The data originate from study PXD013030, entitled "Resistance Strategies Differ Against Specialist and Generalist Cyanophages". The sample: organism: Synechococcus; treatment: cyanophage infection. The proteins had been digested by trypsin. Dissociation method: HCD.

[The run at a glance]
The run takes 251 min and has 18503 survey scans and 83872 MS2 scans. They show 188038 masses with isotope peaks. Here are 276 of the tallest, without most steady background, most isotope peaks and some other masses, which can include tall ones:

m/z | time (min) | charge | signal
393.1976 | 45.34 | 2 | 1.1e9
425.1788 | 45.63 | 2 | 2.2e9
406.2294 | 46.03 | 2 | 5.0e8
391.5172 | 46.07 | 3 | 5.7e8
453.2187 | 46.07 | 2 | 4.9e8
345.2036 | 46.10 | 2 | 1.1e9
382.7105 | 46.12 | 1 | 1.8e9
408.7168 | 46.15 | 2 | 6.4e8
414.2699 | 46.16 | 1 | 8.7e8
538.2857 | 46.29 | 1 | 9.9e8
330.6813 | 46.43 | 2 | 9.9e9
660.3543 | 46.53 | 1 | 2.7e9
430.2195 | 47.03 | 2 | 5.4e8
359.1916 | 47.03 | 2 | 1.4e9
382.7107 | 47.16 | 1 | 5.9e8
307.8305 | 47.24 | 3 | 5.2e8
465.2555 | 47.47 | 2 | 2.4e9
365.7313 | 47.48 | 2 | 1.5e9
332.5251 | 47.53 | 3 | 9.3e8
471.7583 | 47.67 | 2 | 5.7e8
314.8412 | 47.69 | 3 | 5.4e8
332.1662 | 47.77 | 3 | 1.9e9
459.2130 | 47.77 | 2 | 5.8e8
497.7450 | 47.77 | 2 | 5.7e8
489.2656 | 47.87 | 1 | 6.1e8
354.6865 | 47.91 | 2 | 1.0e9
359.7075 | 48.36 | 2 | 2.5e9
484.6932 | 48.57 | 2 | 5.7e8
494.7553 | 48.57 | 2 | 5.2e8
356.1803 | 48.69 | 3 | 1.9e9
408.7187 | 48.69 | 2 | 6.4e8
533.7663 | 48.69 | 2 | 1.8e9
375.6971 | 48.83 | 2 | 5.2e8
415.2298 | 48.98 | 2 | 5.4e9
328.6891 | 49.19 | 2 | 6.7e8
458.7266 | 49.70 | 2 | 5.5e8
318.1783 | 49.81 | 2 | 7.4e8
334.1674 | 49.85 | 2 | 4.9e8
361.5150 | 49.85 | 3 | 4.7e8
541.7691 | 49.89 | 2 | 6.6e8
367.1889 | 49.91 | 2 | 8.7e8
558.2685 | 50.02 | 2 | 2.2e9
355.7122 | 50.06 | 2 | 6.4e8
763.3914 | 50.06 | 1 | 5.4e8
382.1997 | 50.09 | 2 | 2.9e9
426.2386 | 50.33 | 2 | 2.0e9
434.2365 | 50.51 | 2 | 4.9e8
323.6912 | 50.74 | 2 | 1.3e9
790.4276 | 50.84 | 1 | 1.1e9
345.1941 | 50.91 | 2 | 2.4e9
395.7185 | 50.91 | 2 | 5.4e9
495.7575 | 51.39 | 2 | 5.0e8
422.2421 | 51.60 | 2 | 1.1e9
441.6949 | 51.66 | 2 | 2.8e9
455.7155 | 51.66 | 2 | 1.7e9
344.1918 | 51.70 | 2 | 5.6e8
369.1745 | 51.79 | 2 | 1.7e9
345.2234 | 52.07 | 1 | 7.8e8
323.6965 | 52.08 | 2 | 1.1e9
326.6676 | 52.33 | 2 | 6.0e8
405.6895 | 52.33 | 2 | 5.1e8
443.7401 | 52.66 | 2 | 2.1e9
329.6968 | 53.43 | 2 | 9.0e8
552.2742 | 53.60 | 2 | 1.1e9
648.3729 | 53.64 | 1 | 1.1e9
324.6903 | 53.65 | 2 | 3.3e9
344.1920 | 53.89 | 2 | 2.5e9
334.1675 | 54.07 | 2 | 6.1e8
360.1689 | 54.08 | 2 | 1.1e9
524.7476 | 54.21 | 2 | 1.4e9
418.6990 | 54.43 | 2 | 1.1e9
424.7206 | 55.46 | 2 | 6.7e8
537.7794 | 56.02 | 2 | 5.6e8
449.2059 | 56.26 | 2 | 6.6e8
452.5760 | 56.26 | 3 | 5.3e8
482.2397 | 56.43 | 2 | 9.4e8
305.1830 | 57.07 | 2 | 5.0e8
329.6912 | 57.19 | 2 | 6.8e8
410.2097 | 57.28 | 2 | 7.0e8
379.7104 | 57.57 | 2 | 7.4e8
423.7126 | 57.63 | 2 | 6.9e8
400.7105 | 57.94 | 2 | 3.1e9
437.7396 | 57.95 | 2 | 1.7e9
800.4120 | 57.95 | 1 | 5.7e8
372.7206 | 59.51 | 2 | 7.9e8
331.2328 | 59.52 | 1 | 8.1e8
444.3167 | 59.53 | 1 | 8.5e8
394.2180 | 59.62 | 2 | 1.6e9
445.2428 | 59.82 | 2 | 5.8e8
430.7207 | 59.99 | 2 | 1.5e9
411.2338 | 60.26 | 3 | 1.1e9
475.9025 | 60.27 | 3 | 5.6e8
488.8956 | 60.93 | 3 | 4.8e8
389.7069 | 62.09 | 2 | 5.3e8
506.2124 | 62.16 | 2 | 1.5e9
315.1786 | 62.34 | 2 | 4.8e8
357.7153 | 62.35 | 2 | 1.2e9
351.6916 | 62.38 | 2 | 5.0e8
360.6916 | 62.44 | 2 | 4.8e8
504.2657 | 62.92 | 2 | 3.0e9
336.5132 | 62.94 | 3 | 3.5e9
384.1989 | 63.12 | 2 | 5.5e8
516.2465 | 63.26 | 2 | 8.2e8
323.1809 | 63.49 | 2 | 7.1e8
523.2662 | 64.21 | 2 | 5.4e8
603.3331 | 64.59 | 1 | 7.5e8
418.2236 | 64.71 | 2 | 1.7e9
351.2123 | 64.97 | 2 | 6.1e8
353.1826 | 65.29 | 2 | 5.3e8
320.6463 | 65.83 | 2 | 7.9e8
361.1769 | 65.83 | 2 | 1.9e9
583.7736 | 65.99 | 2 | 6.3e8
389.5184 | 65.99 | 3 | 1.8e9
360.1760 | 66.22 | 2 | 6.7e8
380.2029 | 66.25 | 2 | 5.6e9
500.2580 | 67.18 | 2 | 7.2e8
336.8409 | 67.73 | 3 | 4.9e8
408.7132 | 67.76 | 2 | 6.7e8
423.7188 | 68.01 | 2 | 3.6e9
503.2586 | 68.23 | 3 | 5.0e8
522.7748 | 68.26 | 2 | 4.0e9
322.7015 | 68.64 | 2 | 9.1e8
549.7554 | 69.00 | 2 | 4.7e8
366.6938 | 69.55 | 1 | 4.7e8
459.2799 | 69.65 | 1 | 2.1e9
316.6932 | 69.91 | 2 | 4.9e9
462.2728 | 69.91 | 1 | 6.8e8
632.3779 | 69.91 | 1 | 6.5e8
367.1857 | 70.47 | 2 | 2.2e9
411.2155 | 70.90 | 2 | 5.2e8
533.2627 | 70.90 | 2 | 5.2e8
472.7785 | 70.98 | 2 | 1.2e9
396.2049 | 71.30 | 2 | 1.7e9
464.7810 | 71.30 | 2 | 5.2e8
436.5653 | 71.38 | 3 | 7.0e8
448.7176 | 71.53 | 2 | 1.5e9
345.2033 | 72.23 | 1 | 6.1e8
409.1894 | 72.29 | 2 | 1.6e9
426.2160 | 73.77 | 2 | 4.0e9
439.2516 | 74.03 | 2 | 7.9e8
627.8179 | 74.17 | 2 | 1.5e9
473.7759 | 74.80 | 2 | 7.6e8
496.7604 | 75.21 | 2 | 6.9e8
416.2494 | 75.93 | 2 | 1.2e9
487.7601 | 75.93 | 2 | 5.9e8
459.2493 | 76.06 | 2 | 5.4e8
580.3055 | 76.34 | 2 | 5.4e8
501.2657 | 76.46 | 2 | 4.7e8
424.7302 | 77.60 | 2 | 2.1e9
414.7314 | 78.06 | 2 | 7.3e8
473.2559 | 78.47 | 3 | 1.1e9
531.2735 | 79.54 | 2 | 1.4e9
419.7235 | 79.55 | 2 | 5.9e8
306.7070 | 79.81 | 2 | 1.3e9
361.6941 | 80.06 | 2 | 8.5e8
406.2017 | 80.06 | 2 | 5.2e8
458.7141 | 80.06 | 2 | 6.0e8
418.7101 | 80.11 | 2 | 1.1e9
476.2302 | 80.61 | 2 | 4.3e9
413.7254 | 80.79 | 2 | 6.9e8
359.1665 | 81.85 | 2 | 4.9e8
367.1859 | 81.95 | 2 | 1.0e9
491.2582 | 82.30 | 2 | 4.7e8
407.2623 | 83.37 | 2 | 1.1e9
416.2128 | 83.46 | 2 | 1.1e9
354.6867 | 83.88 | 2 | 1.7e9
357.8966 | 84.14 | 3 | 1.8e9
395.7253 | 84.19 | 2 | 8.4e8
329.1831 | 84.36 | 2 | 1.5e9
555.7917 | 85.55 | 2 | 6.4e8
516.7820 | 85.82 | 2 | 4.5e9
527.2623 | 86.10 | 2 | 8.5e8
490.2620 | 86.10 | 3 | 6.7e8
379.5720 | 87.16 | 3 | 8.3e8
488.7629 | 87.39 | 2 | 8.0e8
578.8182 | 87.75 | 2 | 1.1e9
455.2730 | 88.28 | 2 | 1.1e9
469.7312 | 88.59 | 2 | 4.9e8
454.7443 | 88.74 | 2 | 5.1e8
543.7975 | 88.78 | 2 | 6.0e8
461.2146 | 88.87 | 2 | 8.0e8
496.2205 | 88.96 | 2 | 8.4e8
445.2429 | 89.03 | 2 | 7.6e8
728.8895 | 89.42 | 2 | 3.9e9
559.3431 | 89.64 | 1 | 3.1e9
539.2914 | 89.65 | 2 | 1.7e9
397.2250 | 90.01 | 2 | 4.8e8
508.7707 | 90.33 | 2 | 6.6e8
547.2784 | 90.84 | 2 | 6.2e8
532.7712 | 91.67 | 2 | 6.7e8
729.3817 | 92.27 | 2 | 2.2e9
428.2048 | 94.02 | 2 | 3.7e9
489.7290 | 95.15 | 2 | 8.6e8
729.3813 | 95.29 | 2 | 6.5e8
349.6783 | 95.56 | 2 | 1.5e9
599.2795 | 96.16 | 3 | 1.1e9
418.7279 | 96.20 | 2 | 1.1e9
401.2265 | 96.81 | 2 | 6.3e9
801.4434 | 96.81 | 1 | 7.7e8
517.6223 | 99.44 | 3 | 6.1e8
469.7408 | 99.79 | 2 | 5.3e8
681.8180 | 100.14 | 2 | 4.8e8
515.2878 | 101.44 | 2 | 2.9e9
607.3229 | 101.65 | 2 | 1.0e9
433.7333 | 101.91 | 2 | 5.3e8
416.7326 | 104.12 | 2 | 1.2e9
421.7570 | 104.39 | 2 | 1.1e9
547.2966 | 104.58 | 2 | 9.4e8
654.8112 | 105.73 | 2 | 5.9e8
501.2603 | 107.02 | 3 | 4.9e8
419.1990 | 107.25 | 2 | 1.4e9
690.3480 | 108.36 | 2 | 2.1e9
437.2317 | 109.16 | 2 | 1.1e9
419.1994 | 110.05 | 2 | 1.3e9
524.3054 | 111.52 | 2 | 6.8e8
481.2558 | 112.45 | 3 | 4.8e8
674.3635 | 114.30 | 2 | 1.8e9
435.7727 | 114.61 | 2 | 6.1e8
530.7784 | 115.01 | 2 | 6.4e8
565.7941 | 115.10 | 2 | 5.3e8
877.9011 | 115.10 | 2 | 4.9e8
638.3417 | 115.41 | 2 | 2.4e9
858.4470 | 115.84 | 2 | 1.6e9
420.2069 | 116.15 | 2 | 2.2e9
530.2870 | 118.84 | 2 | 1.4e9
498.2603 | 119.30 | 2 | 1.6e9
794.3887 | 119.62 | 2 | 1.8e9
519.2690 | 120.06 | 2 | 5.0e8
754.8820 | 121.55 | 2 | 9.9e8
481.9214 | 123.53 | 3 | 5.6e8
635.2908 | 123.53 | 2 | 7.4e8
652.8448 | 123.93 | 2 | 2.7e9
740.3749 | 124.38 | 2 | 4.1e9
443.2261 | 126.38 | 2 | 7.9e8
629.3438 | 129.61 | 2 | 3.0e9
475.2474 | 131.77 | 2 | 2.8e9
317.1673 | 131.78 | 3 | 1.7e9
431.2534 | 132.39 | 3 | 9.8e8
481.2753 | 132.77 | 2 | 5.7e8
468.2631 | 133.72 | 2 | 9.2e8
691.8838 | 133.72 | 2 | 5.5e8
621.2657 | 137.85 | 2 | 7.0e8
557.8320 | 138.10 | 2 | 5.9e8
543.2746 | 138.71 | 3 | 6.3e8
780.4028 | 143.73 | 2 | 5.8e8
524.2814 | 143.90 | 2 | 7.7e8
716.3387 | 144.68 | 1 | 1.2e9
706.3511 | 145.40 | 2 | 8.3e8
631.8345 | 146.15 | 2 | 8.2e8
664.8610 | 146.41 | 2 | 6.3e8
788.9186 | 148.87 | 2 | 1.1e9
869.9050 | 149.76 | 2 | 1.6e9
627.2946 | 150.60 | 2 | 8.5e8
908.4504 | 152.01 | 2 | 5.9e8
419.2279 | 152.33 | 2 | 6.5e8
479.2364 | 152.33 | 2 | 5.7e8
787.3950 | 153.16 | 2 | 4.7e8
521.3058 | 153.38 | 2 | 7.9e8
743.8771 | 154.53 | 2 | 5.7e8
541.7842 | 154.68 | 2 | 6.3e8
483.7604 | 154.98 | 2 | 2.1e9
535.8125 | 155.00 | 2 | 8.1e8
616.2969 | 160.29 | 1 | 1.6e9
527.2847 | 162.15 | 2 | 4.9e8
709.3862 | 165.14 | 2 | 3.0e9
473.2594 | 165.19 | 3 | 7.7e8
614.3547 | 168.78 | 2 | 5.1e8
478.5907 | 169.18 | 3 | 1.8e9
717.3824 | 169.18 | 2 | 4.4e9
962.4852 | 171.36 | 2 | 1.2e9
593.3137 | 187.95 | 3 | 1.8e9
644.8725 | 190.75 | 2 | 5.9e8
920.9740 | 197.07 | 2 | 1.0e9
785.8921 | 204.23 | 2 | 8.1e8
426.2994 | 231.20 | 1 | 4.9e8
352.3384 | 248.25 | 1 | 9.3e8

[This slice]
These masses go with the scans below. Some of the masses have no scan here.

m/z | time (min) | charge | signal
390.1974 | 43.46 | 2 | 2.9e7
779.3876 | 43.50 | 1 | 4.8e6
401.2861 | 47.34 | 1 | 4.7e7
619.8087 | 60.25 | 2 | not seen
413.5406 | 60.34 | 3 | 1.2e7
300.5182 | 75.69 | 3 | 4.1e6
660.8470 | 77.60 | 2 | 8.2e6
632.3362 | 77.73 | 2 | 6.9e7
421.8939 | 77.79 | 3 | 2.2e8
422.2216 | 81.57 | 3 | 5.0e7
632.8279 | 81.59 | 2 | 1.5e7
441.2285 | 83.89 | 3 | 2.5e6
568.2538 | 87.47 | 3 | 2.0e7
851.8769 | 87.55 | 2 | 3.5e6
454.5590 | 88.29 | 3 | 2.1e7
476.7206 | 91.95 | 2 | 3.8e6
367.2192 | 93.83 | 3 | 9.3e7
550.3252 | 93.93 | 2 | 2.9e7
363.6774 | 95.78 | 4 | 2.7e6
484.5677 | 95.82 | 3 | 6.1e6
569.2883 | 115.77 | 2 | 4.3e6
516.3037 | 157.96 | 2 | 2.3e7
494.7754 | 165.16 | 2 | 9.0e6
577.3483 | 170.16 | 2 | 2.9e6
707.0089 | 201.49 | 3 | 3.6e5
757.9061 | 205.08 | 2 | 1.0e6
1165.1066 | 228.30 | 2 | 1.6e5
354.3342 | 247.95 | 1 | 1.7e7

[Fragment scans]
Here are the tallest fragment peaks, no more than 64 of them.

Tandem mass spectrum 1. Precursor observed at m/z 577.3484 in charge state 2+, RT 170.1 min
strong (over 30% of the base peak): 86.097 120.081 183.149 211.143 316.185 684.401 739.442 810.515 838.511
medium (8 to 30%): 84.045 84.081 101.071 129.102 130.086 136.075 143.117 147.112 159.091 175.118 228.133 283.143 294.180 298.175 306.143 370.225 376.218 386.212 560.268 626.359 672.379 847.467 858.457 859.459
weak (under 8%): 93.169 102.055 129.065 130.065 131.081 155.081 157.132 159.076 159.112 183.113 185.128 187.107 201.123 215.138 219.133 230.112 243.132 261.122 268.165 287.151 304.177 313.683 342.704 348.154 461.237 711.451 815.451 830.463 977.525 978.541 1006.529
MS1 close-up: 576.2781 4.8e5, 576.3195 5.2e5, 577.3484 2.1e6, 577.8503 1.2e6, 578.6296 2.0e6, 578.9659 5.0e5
Marked peaks: no ion series assigned
What it could be: unidentified

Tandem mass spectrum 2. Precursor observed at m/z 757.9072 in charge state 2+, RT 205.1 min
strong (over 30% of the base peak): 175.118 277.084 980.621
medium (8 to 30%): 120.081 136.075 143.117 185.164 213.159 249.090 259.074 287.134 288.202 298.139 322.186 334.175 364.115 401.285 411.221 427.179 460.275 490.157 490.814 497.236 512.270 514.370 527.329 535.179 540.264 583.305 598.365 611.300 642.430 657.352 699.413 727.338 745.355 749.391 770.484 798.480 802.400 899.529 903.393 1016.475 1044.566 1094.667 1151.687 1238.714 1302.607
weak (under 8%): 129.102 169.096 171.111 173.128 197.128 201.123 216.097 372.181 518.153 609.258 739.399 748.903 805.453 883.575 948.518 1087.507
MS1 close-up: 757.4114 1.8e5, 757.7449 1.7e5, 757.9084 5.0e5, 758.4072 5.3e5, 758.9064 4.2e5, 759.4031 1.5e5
Marked peaks:
y1+ +R: 175.118
y2+ +L: 288.202
y3+ +L: 401.285
y4+ +L: 514.370
y5+ +Q: 642.430
y6+ +Q: 770.484
y7+ +L: 883.575
y8+ +P: 980.621
y8++: 490.814
y9+ +N: 1094.667
y10+ +G: 1151.687
y11+ +S: 1238.714
b2+ +M(+15.99)E: 277.084
b3+ +S: 364.115
b5+ +GN: 535.179
b2-H2O+: 259.074
b5-NH3+: 518.153
a2+: 249.090
precursor-H2O++: 748.903
precursor-NH3++: 749.391
What it could be:
  M(+15.99)ESGNPLQQLLLR	very likely, 90%

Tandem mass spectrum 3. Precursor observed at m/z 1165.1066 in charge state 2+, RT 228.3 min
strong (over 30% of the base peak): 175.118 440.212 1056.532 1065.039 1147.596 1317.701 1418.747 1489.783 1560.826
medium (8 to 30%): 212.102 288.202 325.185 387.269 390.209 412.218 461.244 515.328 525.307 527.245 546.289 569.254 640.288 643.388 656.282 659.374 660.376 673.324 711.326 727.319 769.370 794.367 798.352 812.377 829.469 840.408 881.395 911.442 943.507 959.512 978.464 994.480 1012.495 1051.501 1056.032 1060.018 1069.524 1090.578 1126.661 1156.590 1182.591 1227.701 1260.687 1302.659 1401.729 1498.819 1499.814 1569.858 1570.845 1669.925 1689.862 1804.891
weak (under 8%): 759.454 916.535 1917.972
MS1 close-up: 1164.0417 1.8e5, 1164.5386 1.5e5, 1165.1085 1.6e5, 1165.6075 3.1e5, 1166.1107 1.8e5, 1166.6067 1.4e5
Marked peaks:
y1+ +R: 175.118
y2+ +L: 288.202
y3+ +V: 387.269
y4+ +Q: 515.328
y5+ +Q: 643.388
y6+ +W: 829.469
y7+ +N: 943.507
y8+ +F: 1090.578
y9+ +G: 1147.596
y10+ +L: 1260.687
y11+ +G: 1317.701
y12+ +T: 1418.747
y13+ +A: 1489.783
y14+ +A: 1560.826
y15+ +E: 1689.862
y16+ +D: 1804.891
y17+ +L: 1917.972
y19++ +PN: 1065.039
b4+: 412.218
b5+ +L: 525.307
b7+ +DE: 769.370
b8+ +A: 840.408
b9+ +A: 911.442
b10+ +T: 1012.495
b12+ +GL: 1182.591
y12-NH3+: 1401.729
y19-H2O++: 1056.032
y19-NH3++: 1056.532
b10-H2O+: 994.480
b11-H2O+: 1051.501
precursor-NH3++: 1156.590
int PN: 212.102
int PNL: 325.185
int PNLD: 440.212
int PNLDE: 569.254
int PNLDEA: 640.288
What it could be:
  ISPNLDEAATGLGFNWQQVLR	very likely, 90%

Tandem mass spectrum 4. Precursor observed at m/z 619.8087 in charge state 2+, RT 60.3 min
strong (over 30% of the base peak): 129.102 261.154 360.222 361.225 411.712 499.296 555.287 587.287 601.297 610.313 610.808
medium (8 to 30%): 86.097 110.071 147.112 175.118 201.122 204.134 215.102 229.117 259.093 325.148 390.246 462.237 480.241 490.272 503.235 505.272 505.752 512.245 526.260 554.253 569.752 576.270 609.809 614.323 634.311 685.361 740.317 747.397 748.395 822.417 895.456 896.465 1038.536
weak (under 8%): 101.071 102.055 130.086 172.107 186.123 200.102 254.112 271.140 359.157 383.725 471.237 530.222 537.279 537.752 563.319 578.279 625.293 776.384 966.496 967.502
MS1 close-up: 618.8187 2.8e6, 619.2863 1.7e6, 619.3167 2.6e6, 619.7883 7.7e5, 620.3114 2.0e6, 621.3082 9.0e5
Marked peaks:
y1+ +R: 175.118
y4+ +PQV: 499.296
y5+ +D: 614.323
y6+ +A: 685.361
y7+ +H: 822.417
y7++: 411.712
y8++ +T: 462.237
y9++ +S: 505.752
b2+ +LD: 229.117
b5+ +STH: 554.253
b6+ +A: 625.293
b7+ +D: 740.317
a2+: 201.122
a5+: 526.260
precursor-H2O++: 610.808
Imm-L/I: 86.097
Imm-Q: 101.071
Imm-H: 110.071
What it could be:
  LDSTHADPQVR	near certain, 99%

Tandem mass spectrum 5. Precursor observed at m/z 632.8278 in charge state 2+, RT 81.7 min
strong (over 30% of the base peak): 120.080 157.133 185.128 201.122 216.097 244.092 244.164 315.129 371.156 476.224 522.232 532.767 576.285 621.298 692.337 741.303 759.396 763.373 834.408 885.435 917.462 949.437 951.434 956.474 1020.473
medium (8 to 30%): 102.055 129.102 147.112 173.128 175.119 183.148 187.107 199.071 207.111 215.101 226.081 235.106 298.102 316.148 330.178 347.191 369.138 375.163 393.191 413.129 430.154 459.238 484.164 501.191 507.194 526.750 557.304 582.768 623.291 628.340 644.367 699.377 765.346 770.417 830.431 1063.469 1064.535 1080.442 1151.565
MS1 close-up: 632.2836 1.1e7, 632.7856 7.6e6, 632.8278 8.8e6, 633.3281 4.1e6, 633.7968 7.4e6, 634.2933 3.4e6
Marked peaks:
y1+ +K: 147.112
y2+ +P: 244.164
y6+: 644.367
y7+ +N(+0.98): 759.396
y8+ +A: 830.431
y9+ +S: 917.462
y9++: 459.238
y10+ +F: 1064.535
y10++: 532.767
y11+ +S: 1151.565
y11++: 576.285
b2+ +IS: 201.122
y1-H2O+: 129.102
b3-H2O+: 330.178
a2+: 173.128
Imm-F: 120.080
What it could be:
  ISFSAN(+0.98)NASKPK	very likely, 95%

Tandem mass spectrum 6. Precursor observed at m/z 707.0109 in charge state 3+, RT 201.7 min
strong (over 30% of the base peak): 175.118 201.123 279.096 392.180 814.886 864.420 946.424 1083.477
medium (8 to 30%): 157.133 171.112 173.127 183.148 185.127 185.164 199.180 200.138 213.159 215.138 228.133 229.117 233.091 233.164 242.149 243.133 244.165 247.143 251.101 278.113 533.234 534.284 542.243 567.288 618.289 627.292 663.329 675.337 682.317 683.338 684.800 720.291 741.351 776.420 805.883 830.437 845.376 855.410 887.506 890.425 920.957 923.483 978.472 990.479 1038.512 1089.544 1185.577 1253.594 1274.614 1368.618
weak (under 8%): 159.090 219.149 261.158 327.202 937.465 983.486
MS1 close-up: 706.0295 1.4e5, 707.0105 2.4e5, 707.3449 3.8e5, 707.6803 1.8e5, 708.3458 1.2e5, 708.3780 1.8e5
Marked peaks:
y1+ +R: 175.118
y4+ +QTY: 567.288
y5+ +D: 682.317
y6+ +Y: 845.376
y7+ +T: 946.424
y8+ +H: 1083.477
y8++: 542.243
y10+ +GL: 1253.594
y10++: 627.292
y11+ +D: 1368.618
y11++: 684.800
y12++ +I: 741.351
y13++ +F: 814.886
y14++ +V: 864.420
y15++ +L: 920.957
y16++ +D: 978.472
b2+ +YD: 279.096
b3+ +L: 392.180
y8-H2O++: 533.234
y10-H2O++: 618.289
y13-H2O++: 805.883
y14-H2O++: 855.410
a2+: 251.101
int GL: 171.112
int LV-CO: 185.164
int DL-CO: 201.123
int LV: 213.159
int VF-CO: 219.149
int DL: 229.117
int FI-CO: 233.164
int VF: 247.143
int FI: 261.158
What it could be:
  YDLVFIDGLHTYDQTYR	near certain, 99%

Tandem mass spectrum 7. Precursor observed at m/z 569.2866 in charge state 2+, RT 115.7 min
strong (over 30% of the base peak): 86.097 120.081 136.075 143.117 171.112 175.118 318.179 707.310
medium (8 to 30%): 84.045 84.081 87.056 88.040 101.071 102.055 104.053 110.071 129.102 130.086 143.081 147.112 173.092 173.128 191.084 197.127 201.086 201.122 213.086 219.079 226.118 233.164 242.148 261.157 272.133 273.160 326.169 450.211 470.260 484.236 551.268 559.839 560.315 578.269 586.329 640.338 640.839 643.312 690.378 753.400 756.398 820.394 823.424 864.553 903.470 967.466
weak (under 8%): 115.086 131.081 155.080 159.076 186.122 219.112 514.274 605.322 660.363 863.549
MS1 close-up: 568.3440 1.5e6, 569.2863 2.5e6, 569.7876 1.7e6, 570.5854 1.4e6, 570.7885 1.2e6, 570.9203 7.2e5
Marked peaks:
y1+ +R: 175.118
y4+ +GAM(+15.99): 450.211
y5+ +Q: 578.269
y6+ +E: 707.310
y7+ +L: 820.394
y8+ +F: 967.466
y8++: 484.236
b2+ +VA: 171.112
b3+ +F: 318.179
y5-CH4SO+: 514.274
y6-CH4SO+: 643.312
y7-CH4SO+: 756.398
y8-CH4SO+: 903.470
a2+: 143.117
int AM(+15.99)-CO: 191.084
int AM(+15.99): 219.079
int AF: 219.112
int FL-CO: 233.164
int FL: 261.157
Imm-E-H2O: 84.045
Imm-L/I: 86.097
Imm-Q: 101.071
Imm-E: 102.055
Imm-M: 104.053
Imm-F: 120.081
What it could be:
  VAFLEQGAM(+15.99)R	near certain, 99%

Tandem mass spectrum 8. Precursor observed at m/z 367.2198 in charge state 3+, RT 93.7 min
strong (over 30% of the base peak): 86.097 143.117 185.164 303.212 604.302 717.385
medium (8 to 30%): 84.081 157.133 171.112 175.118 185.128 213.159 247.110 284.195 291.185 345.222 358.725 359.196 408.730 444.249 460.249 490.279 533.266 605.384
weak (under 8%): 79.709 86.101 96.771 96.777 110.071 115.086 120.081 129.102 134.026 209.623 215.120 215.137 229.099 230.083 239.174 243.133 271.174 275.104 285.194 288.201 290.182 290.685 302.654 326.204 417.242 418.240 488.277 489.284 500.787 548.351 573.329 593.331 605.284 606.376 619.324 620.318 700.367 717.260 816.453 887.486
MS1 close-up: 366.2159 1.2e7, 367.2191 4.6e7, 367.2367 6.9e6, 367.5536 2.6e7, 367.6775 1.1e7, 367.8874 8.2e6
Marked peaks:
y1+ +R: 175.118
y2+ +K: 303.212
y3+ +D: 418.240
y3++: 209.623
y4+ +D: 533.266
y5+ +A: 604.302
y5++: 302.654
y6+ +L: 717.385
y6++: 359.196
y7+ +V: 816.453
y7++: 408.730
y8+ +A: 887.486
y8++: 444.249
y9++ +I: 500.787
b2+ +VI: 213.159
b3+ +A: 284.195
a2+: 185.164
int AV-CO: 143.117
int IA-CO: 157.133
int AV: 171.112
int IA: 185.128
Imm-K-NH3: 84.081
Imm-L/I: 86.097
What it could be:
  VIAVLADDKR	near certain, 99%

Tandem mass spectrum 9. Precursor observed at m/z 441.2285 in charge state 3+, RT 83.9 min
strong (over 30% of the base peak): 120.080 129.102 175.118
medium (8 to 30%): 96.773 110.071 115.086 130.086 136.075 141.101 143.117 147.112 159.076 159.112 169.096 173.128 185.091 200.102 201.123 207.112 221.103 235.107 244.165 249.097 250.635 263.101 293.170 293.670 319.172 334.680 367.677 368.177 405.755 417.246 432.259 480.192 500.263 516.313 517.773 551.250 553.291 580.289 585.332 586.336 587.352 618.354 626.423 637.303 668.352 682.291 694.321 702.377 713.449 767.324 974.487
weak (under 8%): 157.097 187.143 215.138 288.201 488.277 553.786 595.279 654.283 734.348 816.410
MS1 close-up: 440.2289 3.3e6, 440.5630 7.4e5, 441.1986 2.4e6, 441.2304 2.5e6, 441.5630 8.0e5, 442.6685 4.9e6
Against scan 5, this peptide measures about 57.02 Da heavier. Recurring here: scan 5's b2+, y1+ and y2+. Shifted by that mass: scan 5's y7+ to 816.410, y9+ to 974.487.
Marked peaks:
y1+ +K: 147.112
y2+ +P: 244.165
y6+: 702.377
y7+ +N: 816.410
y9+ +SA: 974.487
b2+ +IS: 201.123
b7+: 734.348
y1-H2O+: 129.102
y1-NH3+: 130.086
y4-NH3+: 500.263
y4-NH3++: 250.635
a2+: 173.128
Imm-F: 120.080
What it could be:
  ISFSANNASK(+58.01)PK	likely, 70%

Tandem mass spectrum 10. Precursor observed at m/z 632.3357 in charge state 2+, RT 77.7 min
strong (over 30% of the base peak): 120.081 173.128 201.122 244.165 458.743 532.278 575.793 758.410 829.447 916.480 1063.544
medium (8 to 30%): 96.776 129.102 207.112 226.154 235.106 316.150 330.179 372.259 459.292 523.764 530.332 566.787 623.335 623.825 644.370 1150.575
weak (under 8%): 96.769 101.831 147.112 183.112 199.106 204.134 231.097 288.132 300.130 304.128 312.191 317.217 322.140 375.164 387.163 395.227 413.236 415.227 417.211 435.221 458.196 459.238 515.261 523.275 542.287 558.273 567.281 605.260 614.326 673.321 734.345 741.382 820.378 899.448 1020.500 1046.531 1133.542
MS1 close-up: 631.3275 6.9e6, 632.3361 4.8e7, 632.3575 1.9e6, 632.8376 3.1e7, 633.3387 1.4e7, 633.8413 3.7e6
Compared with scan 5, the neutral mass is about 0.98 Da lighter. The peaks in common include scan 5's b2+, y1+, y2+ and y6+. Shifted by that mass, divided by the ion's charge: that scan's y7+ to 758.410, y8+ to 829.447, y9+ to 916.480, y9++ to 458.743, y10+ to 1063.544.
Marked peaks:
y1+ +K: 147.112
y2+ +P: 244.165
y3+ +K: 372.259
y4+ +S: 459.292
y5+ +A: 530.332
y6+ +N: 644.370
y7+ +N: 758.410
y8+ +A: 829.447
y8++: 415.227
y9+ +S: 916.480
y9++: 458.743
y10+ +F: 1063.544
y10++: 532.278
y11+ +S: 1150.575
y11++: 575.793
b2+ +IS: 201.122
b4+ +FS: 435.221
b7+ +ANN: 734.345
b10+ +ASK: 1020.500
y1-H2O+: 129.102
y2-H2O+: 226.154
y7-NH3+: 741.382
y9-NH3+: 899.448
y10-NH3+: 1046.531
y10-H2O++: 523.275
y10-NH3++: 523.764
y11-NH3+: 1133.542
y11-H2O++: 566.787
y11-NH3++: 567.281
b2-H2O+: 183.112
b3-H2O+: 330.179
b4-H2O+: 417.211
a2+: 173.128
precursor-H2O++: 623.335
precursor-NH3++: 623.825
int SF-CO: 207.112
int SF: 235.106
int ANN: 300.130
int SFS-H2O: 304.128
int SFS: 322.140
int SANN: 387.163
Imm-F: 120.081
What it could be:
  ISFSANNASKPK	near certain, 99%

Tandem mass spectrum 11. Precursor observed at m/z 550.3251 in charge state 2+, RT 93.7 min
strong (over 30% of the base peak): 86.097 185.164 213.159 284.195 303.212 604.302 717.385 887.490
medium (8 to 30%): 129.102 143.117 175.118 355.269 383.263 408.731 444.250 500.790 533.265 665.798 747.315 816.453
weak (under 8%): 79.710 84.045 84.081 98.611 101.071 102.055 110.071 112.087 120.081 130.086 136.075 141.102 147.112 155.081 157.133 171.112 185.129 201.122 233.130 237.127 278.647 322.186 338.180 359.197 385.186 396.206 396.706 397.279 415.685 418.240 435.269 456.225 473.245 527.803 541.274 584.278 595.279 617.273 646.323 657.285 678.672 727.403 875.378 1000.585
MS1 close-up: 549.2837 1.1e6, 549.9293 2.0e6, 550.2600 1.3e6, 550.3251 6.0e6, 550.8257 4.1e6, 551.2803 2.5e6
Same neutral mass as scan 8, in a different charge state and at about the same time. The peaks in common include that scan's y5+, y6+, y6++, y7+, y7++, y8+, y8++ and y9++.
Marked peaks:
y1+ +R: 175.118
y2+ +K: 303.212
y3+ +D: 418.240
y4+ +D: 533.265
y5+ +A: 604.302
y6+ +L: 717.385
y6++: 359.197
y7+ +V: 816.453
y7++: 408.731
y8+ +A: 887.490
y8++: 444.250
y9++ +I: 500.790
b2+ +VI: 213.159
b3+ +A: 284.195
b4+ +V: 383.263
a2+: 185.164
a4+: 355.269
int AV-CO: 143.117
int IA-CO: 157.133
int AV: 171.112
int IA: 185.129
int IAVL: 397.279
Imm-K-NH3: 84.081
Imm-L/I: 86.097
Imm-R-NH3: 112.087
What it could be:
  VIAVLADDKR	near certain, 99%

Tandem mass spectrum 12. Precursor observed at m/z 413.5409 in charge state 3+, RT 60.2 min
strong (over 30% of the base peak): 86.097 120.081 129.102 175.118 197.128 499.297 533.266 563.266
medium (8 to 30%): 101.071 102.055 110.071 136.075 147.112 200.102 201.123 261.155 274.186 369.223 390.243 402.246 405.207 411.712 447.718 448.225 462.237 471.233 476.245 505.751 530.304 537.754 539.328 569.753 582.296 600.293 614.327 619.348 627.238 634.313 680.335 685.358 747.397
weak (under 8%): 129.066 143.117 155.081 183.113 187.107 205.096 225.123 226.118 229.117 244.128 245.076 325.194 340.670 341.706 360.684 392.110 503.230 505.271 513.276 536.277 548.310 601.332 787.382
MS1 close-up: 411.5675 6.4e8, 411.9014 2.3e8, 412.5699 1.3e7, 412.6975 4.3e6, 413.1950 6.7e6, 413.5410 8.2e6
Same neutral mass as scan 4, in a different charge state and at about the same time. Recurring here: scan 4's b2+, y1+, y4+, y5+, y6+, y7++, y8++ and y9++.
Marked peaks:
y1+ +R: 175.118
y2+ +V: 274.186
y3+ +Q: 402.246
y4+ +P: 499.297
y5+ +D: 614.327
y6+ +A: 685.358
y7++ +H: 411.712
y8++ +T: 462.237
y9++ +S: 505.751
y10++ +D: 563.266
b2+ +LD: 229.117
a2+: 201.123
Imm-L/I: 86.097
Imm-Q: 101.071
Imm-H: 110.071
What it could be:
  LDSTHADPQVR	near certain, 99%
Probably co-isolated: VDEM(+15.99)LEDSRK, charge 3, m/z 413.19; its peaks: y1+ 147.112, y3+ 390.243, y4+ 505.271, y5+ 634.313, y6+ 747.397

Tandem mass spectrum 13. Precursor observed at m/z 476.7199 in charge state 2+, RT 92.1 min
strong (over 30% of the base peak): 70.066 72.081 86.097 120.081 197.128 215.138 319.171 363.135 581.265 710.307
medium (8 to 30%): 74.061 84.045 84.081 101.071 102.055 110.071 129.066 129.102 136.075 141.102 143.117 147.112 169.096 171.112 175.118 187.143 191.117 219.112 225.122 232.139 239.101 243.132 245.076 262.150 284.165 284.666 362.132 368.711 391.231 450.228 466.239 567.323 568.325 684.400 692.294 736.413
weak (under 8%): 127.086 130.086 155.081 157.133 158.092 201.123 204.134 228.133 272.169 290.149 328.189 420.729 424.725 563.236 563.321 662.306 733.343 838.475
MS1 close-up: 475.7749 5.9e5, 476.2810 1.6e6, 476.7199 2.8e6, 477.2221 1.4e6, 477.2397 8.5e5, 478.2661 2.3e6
Marked peaks:
y1+ +R: 175.118
y2+ +G: 232.139
y3+ +S: 319.171
y4+ +F: 466.239
y5+ +D: 581.265
y6+ +E: 710.307
b2+ +EI: 243.132
y1-NH3+: 158.092
y6-H2O+: 692.294
b2-H2O+: 225.122
a1+: 102.055
a2+: 215.138
Imm-E-H2O: 84.045
Imm-L/I: 86.097
Imm-F: 120.081
What it could be:
  EIEDFSGR	near certain, 99%

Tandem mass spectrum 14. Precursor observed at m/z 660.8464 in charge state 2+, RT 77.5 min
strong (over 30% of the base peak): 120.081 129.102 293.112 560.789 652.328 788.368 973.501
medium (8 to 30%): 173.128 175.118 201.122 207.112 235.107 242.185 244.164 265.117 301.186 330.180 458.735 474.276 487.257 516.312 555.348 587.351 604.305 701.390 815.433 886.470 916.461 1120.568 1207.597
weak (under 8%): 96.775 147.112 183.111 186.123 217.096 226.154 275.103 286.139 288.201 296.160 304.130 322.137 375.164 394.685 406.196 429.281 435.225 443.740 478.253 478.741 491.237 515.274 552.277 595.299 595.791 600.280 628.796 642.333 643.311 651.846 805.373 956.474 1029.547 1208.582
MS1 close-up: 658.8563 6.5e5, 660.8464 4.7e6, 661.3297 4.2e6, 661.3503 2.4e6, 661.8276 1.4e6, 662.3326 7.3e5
Relative to scan 10, the neutral mass is about 57.02 Da heavier. Recurring here: scan 10's b2+, b4+, y1+ and y2+. Moved by the same mass: that scan's y3+ to 429.281, y4+ to 516.312, y5+ to 587.351, y6+ to 701.390, y7+ to 815.433.
Marked peaks:
y1+ +K: 147.112
y2+ +P: 244.164
y3+ +K(+57.02): 429.281
y4+ +S: 516.312
y5+ +A: 587.351
y6+ +N: 701.390
y7+ +N: 815.433
y8+ +A: 886.470
y8++: 443.740
y9+ +S: 973.501
y9++: 487.257
y10+ +F: 1120.568
y10++: 560.789
y11+ +S: 1207.597
y11++: 604.305
b2+ +IS: 201.122
b4+ +FS: 435.225
b8+: 805.373
y1-H2O+: 129.102
y2-H2O+: 226.154
y9-NH3+: 956.474
y9-H2O++: 478.253
y9-NH3++: 478.741
y10-NH3++: 552.277
y11-H2O++: 595.299
y11-NH3++: 595.791
b2-H2O+: 183.111
b3-H2O+: 330.180
a2+: 173.128
precursor-H2O++: 651.846
precursor-NH3++: 652.328
int SF-CO: 207.112
int SF-H2O: 217.096
int SF: 235.107
int SFS-H2O: 304.130
int SFS: 322.137
Imm-F: 120.081
What it could be:
  ISFSANNASK(+57.02)PK	likely, 75%

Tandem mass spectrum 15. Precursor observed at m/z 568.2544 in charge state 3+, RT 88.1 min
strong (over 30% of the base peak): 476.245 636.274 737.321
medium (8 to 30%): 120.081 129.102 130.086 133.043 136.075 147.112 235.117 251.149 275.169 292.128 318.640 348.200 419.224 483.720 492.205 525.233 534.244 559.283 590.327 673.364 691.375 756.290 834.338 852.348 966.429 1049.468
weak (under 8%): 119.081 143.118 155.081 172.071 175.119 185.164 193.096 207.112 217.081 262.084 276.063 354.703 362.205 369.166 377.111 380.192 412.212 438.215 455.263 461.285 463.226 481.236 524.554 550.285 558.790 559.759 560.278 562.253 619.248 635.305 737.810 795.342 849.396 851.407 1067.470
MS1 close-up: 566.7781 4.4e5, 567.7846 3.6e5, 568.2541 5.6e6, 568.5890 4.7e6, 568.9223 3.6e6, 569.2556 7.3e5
Marked peaks:
y1+ +K: 147.112
y3+ +GA: 275.169
y4+ +S: 362.205
y5+ +G: 419.224
y6+ +G: 476.245
y7+ +C(+57.02): 636.274
y7++: 318.640
y8+ +T: 737.321
y8++: 369.166
y9+ +D: 852.348
y15++: 795.342
b3+ +IPH: 348.200
b4+ +L: 461.285
b5+ +E: 590.327
b6+ +T: 691.375
b7+ +C(+57.02): 851.407
b8+ +D: 966.429
b8++: 483.720
b9+ +T: 1067.470
b9++: 534.244
y1-H2O+: 129.102
y1-NH3+: 130.086
y7-NH3+: 619.248
y9-H2O+: 834.338
y14-H2O++: 737.810
b6-H2O+: 673.364
b9-H2O+: 1049.468
b9-H2O++: 525.233
precursor-H2O+++: 562.253
int DT: 217.081
int PH: 235.117
int HL: 251.149
int TC(+57.02): 262.084
int C(+57.02)D: 276.063
int TC(+57.02)D: 377.111
int HLE: 380.192
int HLET: 481.236
Imm-C(cam): 133.043
What it could be:
  IPHLETC(+57.02)DTC(+57.02)GGSGAK	near certain, 99%

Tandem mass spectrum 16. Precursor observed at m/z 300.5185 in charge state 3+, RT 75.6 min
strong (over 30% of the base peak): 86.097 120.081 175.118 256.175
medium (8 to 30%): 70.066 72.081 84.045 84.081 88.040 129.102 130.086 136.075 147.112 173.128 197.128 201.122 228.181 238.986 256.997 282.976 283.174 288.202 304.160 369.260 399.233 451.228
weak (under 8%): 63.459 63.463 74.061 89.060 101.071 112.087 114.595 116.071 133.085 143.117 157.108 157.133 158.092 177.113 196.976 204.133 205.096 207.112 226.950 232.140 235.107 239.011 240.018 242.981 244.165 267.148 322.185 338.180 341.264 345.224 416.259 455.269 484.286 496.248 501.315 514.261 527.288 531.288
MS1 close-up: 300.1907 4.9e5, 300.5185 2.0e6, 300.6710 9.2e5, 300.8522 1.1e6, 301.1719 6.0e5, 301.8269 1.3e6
Marked peaks:
y1+ +R: 175.118
y2+ +I: 288.202
y3+ +Q: 416.259
y4+ +D: 531.288
b2+ +RV: 256.175
b3+ +L: 369.260
b4+ +D: 484.286
y1-H2O+: 157.108
y1-NH3+: 158.092
y3-NH3+: 399.233
y4-NH3+: 514.261
b2-NH3++: 120.081
a2+: 228.181
a3+: 341.264
Imm-V: 72.081
Imm-Q-NH3: 84.045
Imm-L/I: 86.097
Imm-D: 88.040
Imm-Q: 101.071
Imm-R-NH3: 112.087
What it could be:
  RVLDQIR	very likely, 95%

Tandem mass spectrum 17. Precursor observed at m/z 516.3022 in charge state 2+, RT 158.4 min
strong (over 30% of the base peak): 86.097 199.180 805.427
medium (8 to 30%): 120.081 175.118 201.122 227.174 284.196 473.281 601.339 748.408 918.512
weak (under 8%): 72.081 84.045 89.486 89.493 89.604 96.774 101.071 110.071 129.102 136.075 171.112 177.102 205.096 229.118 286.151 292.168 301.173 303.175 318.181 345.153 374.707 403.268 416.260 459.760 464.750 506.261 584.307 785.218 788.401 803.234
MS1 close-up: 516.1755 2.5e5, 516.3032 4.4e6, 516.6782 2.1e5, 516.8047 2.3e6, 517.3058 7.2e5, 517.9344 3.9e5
Marked peaks:
y1+ +R: 175.118
y2+ +Q: 303.175
y3+ +L: 416.260
y4+ +G: 473.281
y5+ +Q: 601.339
y5++: 301.173
y6+ +F: 748.408
y6++: 374.707
y7+ +G: 805.427
y8+ +L: 918.512
y8++: 459.760
b2+ +LL: 227.174
b3+ +G: 284.196
y2-NH3+: 286.151
y5-NH3+: 584.307
y7-NH3+: 788.401
a2+: 199.180
int LG: 171.112
int GF-CO: 177.102
int GF: 205.096
int LGF: 318.181
Imm-Q-NH3: 84.045
Imm-L/I: 86.097
Imm-Q: 101.071
Imm-F: 120.081
What it could be:
  LLGFQGLQR	near certain, 99%

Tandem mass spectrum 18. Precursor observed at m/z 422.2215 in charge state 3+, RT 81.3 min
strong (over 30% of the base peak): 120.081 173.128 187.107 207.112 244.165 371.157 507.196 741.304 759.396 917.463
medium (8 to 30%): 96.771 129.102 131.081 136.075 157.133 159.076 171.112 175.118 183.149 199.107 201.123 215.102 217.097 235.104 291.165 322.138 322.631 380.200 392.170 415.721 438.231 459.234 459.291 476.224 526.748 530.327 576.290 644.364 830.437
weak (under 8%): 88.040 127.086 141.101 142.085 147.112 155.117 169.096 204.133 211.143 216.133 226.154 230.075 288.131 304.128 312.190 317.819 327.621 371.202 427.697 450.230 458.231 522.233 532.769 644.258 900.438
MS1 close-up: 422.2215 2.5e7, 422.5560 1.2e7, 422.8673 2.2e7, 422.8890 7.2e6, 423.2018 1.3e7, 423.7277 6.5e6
The same neutral mass as scan 5, in a different charge state and at about the same time. The peaks in common include that scan's y2+, y6+, y7+, y8+, y9+, y9++, y10++ and y11++.
Marked peaks:
y1+ +K: 147.112
y2+ +P: 244.165
y4+ +SK: 459.291
y5+ +A: 530.327
y6+ +N: 644.364
y7+ +N(+0.98): 759.396
y7++: 380.200
y8+ +A: 830.437
y8++: 415.721
y9+ +S: 917.463
y9++: 459.234
y10++ +F: 532.769
y11++ +S: 576.290
b2+ +IS: 201.123
y1-H2O+: 129.102
y2-H2O+: 226.154
y7-H2O++: 371.202
y9-NH3+: 900.438
y9-H2O++: 450.230
a2+: 173.128
int SFS-H2O: 304.128
int SFS: 322.138
Imm-F: 120.081
What it could be:
  ISFSAN(+0.98)NASKPK	very likely, 95%
  ISFSANN(+0.98)ASKPK	long shot, 5%

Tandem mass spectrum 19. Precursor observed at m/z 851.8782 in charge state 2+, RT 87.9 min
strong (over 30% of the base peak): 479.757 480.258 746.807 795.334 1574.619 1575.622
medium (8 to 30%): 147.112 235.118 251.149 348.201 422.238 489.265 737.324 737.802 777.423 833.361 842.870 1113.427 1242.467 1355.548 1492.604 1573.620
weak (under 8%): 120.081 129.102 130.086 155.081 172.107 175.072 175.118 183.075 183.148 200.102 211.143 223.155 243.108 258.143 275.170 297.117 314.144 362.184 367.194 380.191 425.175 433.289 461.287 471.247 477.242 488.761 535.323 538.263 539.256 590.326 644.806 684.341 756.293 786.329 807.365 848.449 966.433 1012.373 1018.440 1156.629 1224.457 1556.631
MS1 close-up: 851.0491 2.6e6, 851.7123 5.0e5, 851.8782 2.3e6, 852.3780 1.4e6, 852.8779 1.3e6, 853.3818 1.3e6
Same neutral mass as scan 15, at another charge and at about the same time. Recurring here: that scan's b3+, b4+, b5+, b8+, y1+, y3+, y8+ and y15++.
Marked peaks:
y1+ +K: 147.112
y3+ +GA: 275.170
y8+: 737.324
y10+ +C(+57.02)D: 1012.373
y11+ +T: 1113.427
y12+ +E: 1242.467
y13+ +L: 1355.548
y14+ +H: 1492.604
y14++: 746.807
y15++ +P: 795.334
b2+ +IP: 211.143
b3+ +H: 348.201
b4+ +L: 461.287
b5+ +E: 590.326
b8+ +TC(+57.02)D: 966.433
b15+: 1556.631
y1-H2O+: 129.102
y1-NH3+: 130.086
y3-NH3+: 258.143
y12-H2O+: 1224.457
y14-H2O++: 737.802
y15-H2O++: 786.329
a2+: 183.148
a4+: 433.289
precursor-H2O++: 842.870
int HL-CO: 223.155
int PH: 235.118
int HL: 251.149
int HLE: 380.191
int PHLE: 477.242
What it could be:
  IPHLETC(+57.02)DTC(+57.02)GGSGAK	near certain, 99%

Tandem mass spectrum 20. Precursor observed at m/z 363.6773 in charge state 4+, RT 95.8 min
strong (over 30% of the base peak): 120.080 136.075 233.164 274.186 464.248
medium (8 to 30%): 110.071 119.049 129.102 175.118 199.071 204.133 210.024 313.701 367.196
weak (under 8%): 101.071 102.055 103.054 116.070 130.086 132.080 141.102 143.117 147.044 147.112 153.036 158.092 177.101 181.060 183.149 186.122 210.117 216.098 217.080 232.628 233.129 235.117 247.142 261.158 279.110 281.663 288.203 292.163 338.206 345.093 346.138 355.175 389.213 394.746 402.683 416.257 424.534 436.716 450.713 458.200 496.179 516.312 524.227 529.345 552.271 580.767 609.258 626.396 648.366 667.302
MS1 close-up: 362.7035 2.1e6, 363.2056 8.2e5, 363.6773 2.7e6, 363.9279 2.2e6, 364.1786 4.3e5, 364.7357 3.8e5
Marked peaks:
y1+ +R: 175.118
y2+ +V: 274.186
y3+ +D: 389.213
y4+ +Y: 552.271
y5+ +D: 667.302
y6++ +H: 402.683
y8++ +DQ: 524.227
y9++ +I: 580.767
b2+ +YK: 292.163
b7++: 450.713
y1-NH3+: 158.092
y7-NH3++: 458.200
int DQHD: 496.179
Imm-Q: 101.071
Imm-H: 110.071
Imm-Y: 136.075
What it could be:
  YKIDQHDYDVR	near certain, 99%

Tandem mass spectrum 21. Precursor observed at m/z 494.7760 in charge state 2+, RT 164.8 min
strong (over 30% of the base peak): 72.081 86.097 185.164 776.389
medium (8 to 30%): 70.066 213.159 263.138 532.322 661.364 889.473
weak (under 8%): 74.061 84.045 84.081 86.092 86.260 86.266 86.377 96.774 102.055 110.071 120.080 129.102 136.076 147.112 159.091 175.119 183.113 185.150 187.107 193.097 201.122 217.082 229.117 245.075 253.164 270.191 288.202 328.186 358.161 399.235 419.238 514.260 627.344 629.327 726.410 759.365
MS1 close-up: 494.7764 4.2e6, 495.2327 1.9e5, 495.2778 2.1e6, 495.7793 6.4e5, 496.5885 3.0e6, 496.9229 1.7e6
Marked peaks:
y2+ +PF: 263.138
y3+ +R: 419.238
y4+ +L: 532.322
y5+ +E: 661.364
y6+ +D: 776.389
y7+ +L: 889.473
b2+ +VL: 213.159
b3+ +D: 328.186
b6+ +ELR: 726.410
y6-NH3+: 759.365
a2+: 185.164
int LD-CO: 201.122
int DE-CO: 217.082
int LD: 229.117
int DE: 245.075
int LR: 270.191
int LDE: 358.161
int ELR: 399.235
int DELR: 514.260
Imm-P: 70.066
Imm-V: 72.081
Imm-E-H2O: 84.045
Imm-L/I: 86.097
Imm-E: 102.055
Imm-F: 120.080
What it could be:
  VLDELRPF	near certain, 99%

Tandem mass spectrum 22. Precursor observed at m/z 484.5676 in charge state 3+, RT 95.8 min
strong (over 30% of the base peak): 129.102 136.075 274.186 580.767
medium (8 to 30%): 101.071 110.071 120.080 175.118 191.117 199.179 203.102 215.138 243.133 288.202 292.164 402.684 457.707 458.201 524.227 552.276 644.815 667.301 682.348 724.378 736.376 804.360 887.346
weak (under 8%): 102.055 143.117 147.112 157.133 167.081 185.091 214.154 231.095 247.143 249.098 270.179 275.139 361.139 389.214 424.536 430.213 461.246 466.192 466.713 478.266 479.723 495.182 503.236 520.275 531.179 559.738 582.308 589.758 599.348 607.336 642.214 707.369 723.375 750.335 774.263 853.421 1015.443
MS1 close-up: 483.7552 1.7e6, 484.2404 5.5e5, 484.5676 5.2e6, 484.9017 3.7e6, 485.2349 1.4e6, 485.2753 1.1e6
Same neutral mass as scan 20, at another charge and at about the same time. Shared peaks include that scan's y1+, y2+, y3+, y4+, y5+, y6++, y8++ and y9++.
Marked peaks:
y1+ +R: 175.118
y2+ +V: 274.186
y3+ +D: 389.214
y4+ +Y: 552.276
y5+ +D: 667.301
y6+ +H: 804.360
y6++: 402.684
y7++ +Q: 466.713
y8++ +D: 524.227
y9++ +I: 580.767
y10++ +K: 644.815
y10+++: 430.213
b2+ +YK: 292.164
b4+ +ID: 520.275
b9++: 589.758
y7-H2O++: 457.707
y7-NH3++: 458.201
b2-NH3+: 275.139
int HDYD: 531.179
Imm-Q: 101.071
Imm-H: 110.071
Imm-Y: 136.075
What it could be:
  YKIDQHDYDVR	near certain, 99%

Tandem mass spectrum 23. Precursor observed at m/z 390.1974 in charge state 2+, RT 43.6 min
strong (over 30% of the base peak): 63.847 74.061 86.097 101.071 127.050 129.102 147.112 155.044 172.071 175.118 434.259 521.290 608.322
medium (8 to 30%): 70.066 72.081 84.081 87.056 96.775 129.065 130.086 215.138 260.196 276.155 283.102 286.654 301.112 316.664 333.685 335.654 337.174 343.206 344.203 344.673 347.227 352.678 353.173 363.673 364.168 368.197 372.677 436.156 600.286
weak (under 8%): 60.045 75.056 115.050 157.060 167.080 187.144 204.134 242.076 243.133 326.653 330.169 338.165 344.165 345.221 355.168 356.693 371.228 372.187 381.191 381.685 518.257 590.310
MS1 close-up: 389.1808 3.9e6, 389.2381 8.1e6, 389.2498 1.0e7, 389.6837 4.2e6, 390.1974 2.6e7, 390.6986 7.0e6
Marked peaks:
y1+ +K: 147.112
y2+ +L: 260.196
y3+ +S: 347.227
y4+ +S: 434.259
y5+ +S: 521.290
y6+ +S: 608.322
b2+ +GN: 172.071
y1-H2O+: 129.102
y1-NH3+: 130.086
y6-H2O+: 590.310
y7-H2O++: 352.678
y7-NH3++: 353.173
b2-NH3+: 155.044
b3-NH3+: 242.076
precursor-H2O++: 381.191
precursor-NH3++: 381.685
Imm-S: 60.045
Imm-K-NH3: 84.081
Imm-L/I: 86.097
Imm-N: 87.056
What it could be:
  GNSSSSLK	near certain, 99%

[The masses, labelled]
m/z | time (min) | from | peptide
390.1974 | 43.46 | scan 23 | GNSSSSLK
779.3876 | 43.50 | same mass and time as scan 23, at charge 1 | GNSSSSLK
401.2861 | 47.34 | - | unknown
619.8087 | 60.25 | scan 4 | LDSTHADPQVR
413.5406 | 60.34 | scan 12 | LDSTHADPQVR
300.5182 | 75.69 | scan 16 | RVLDQIR
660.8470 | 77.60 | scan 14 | ISFSANNASK(+57.02)PK (uncertain)
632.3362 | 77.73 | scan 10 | ISFSANNASKPK
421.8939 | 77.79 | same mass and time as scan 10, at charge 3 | ISFSANNASKPK
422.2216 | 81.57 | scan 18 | ISFSAN(+0.98)NASKPK (site uncertain)
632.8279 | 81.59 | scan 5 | ISFSAN(+0.98)NASKPK
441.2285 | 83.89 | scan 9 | ISFSANNASK(+58.01)PK (uncertain)
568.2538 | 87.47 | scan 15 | IPHLETC(+57.02)DTC(+57.02)GGSGAK
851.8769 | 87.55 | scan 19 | IPHLETC(+57.02)DTC(+57.02)GGSGAK
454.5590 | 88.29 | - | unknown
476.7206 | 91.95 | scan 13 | EIEDFSGR
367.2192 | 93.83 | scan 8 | VIAVLADDKR
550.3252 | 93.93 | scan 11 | VIAVLADDKR
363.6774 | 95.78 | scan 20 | YKIDQHDYDVR
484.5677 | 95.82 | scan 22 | YKIDQHDYDVR
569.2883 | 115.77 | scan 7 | VAFLEQGAM(+15.99)R
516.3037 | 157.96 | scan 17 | LLGFQGLQR
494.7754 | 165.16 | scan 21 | VLDELRPF
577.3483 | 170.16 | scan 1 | unknown
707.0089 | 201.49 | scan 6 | YDLVFIDGLHTYDQTYR
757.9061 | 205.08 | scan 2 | M(+15.99)ESGNPLQQLLLR
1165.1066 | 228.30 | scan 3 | ISPNLDEAATGLGFNWQQVLR
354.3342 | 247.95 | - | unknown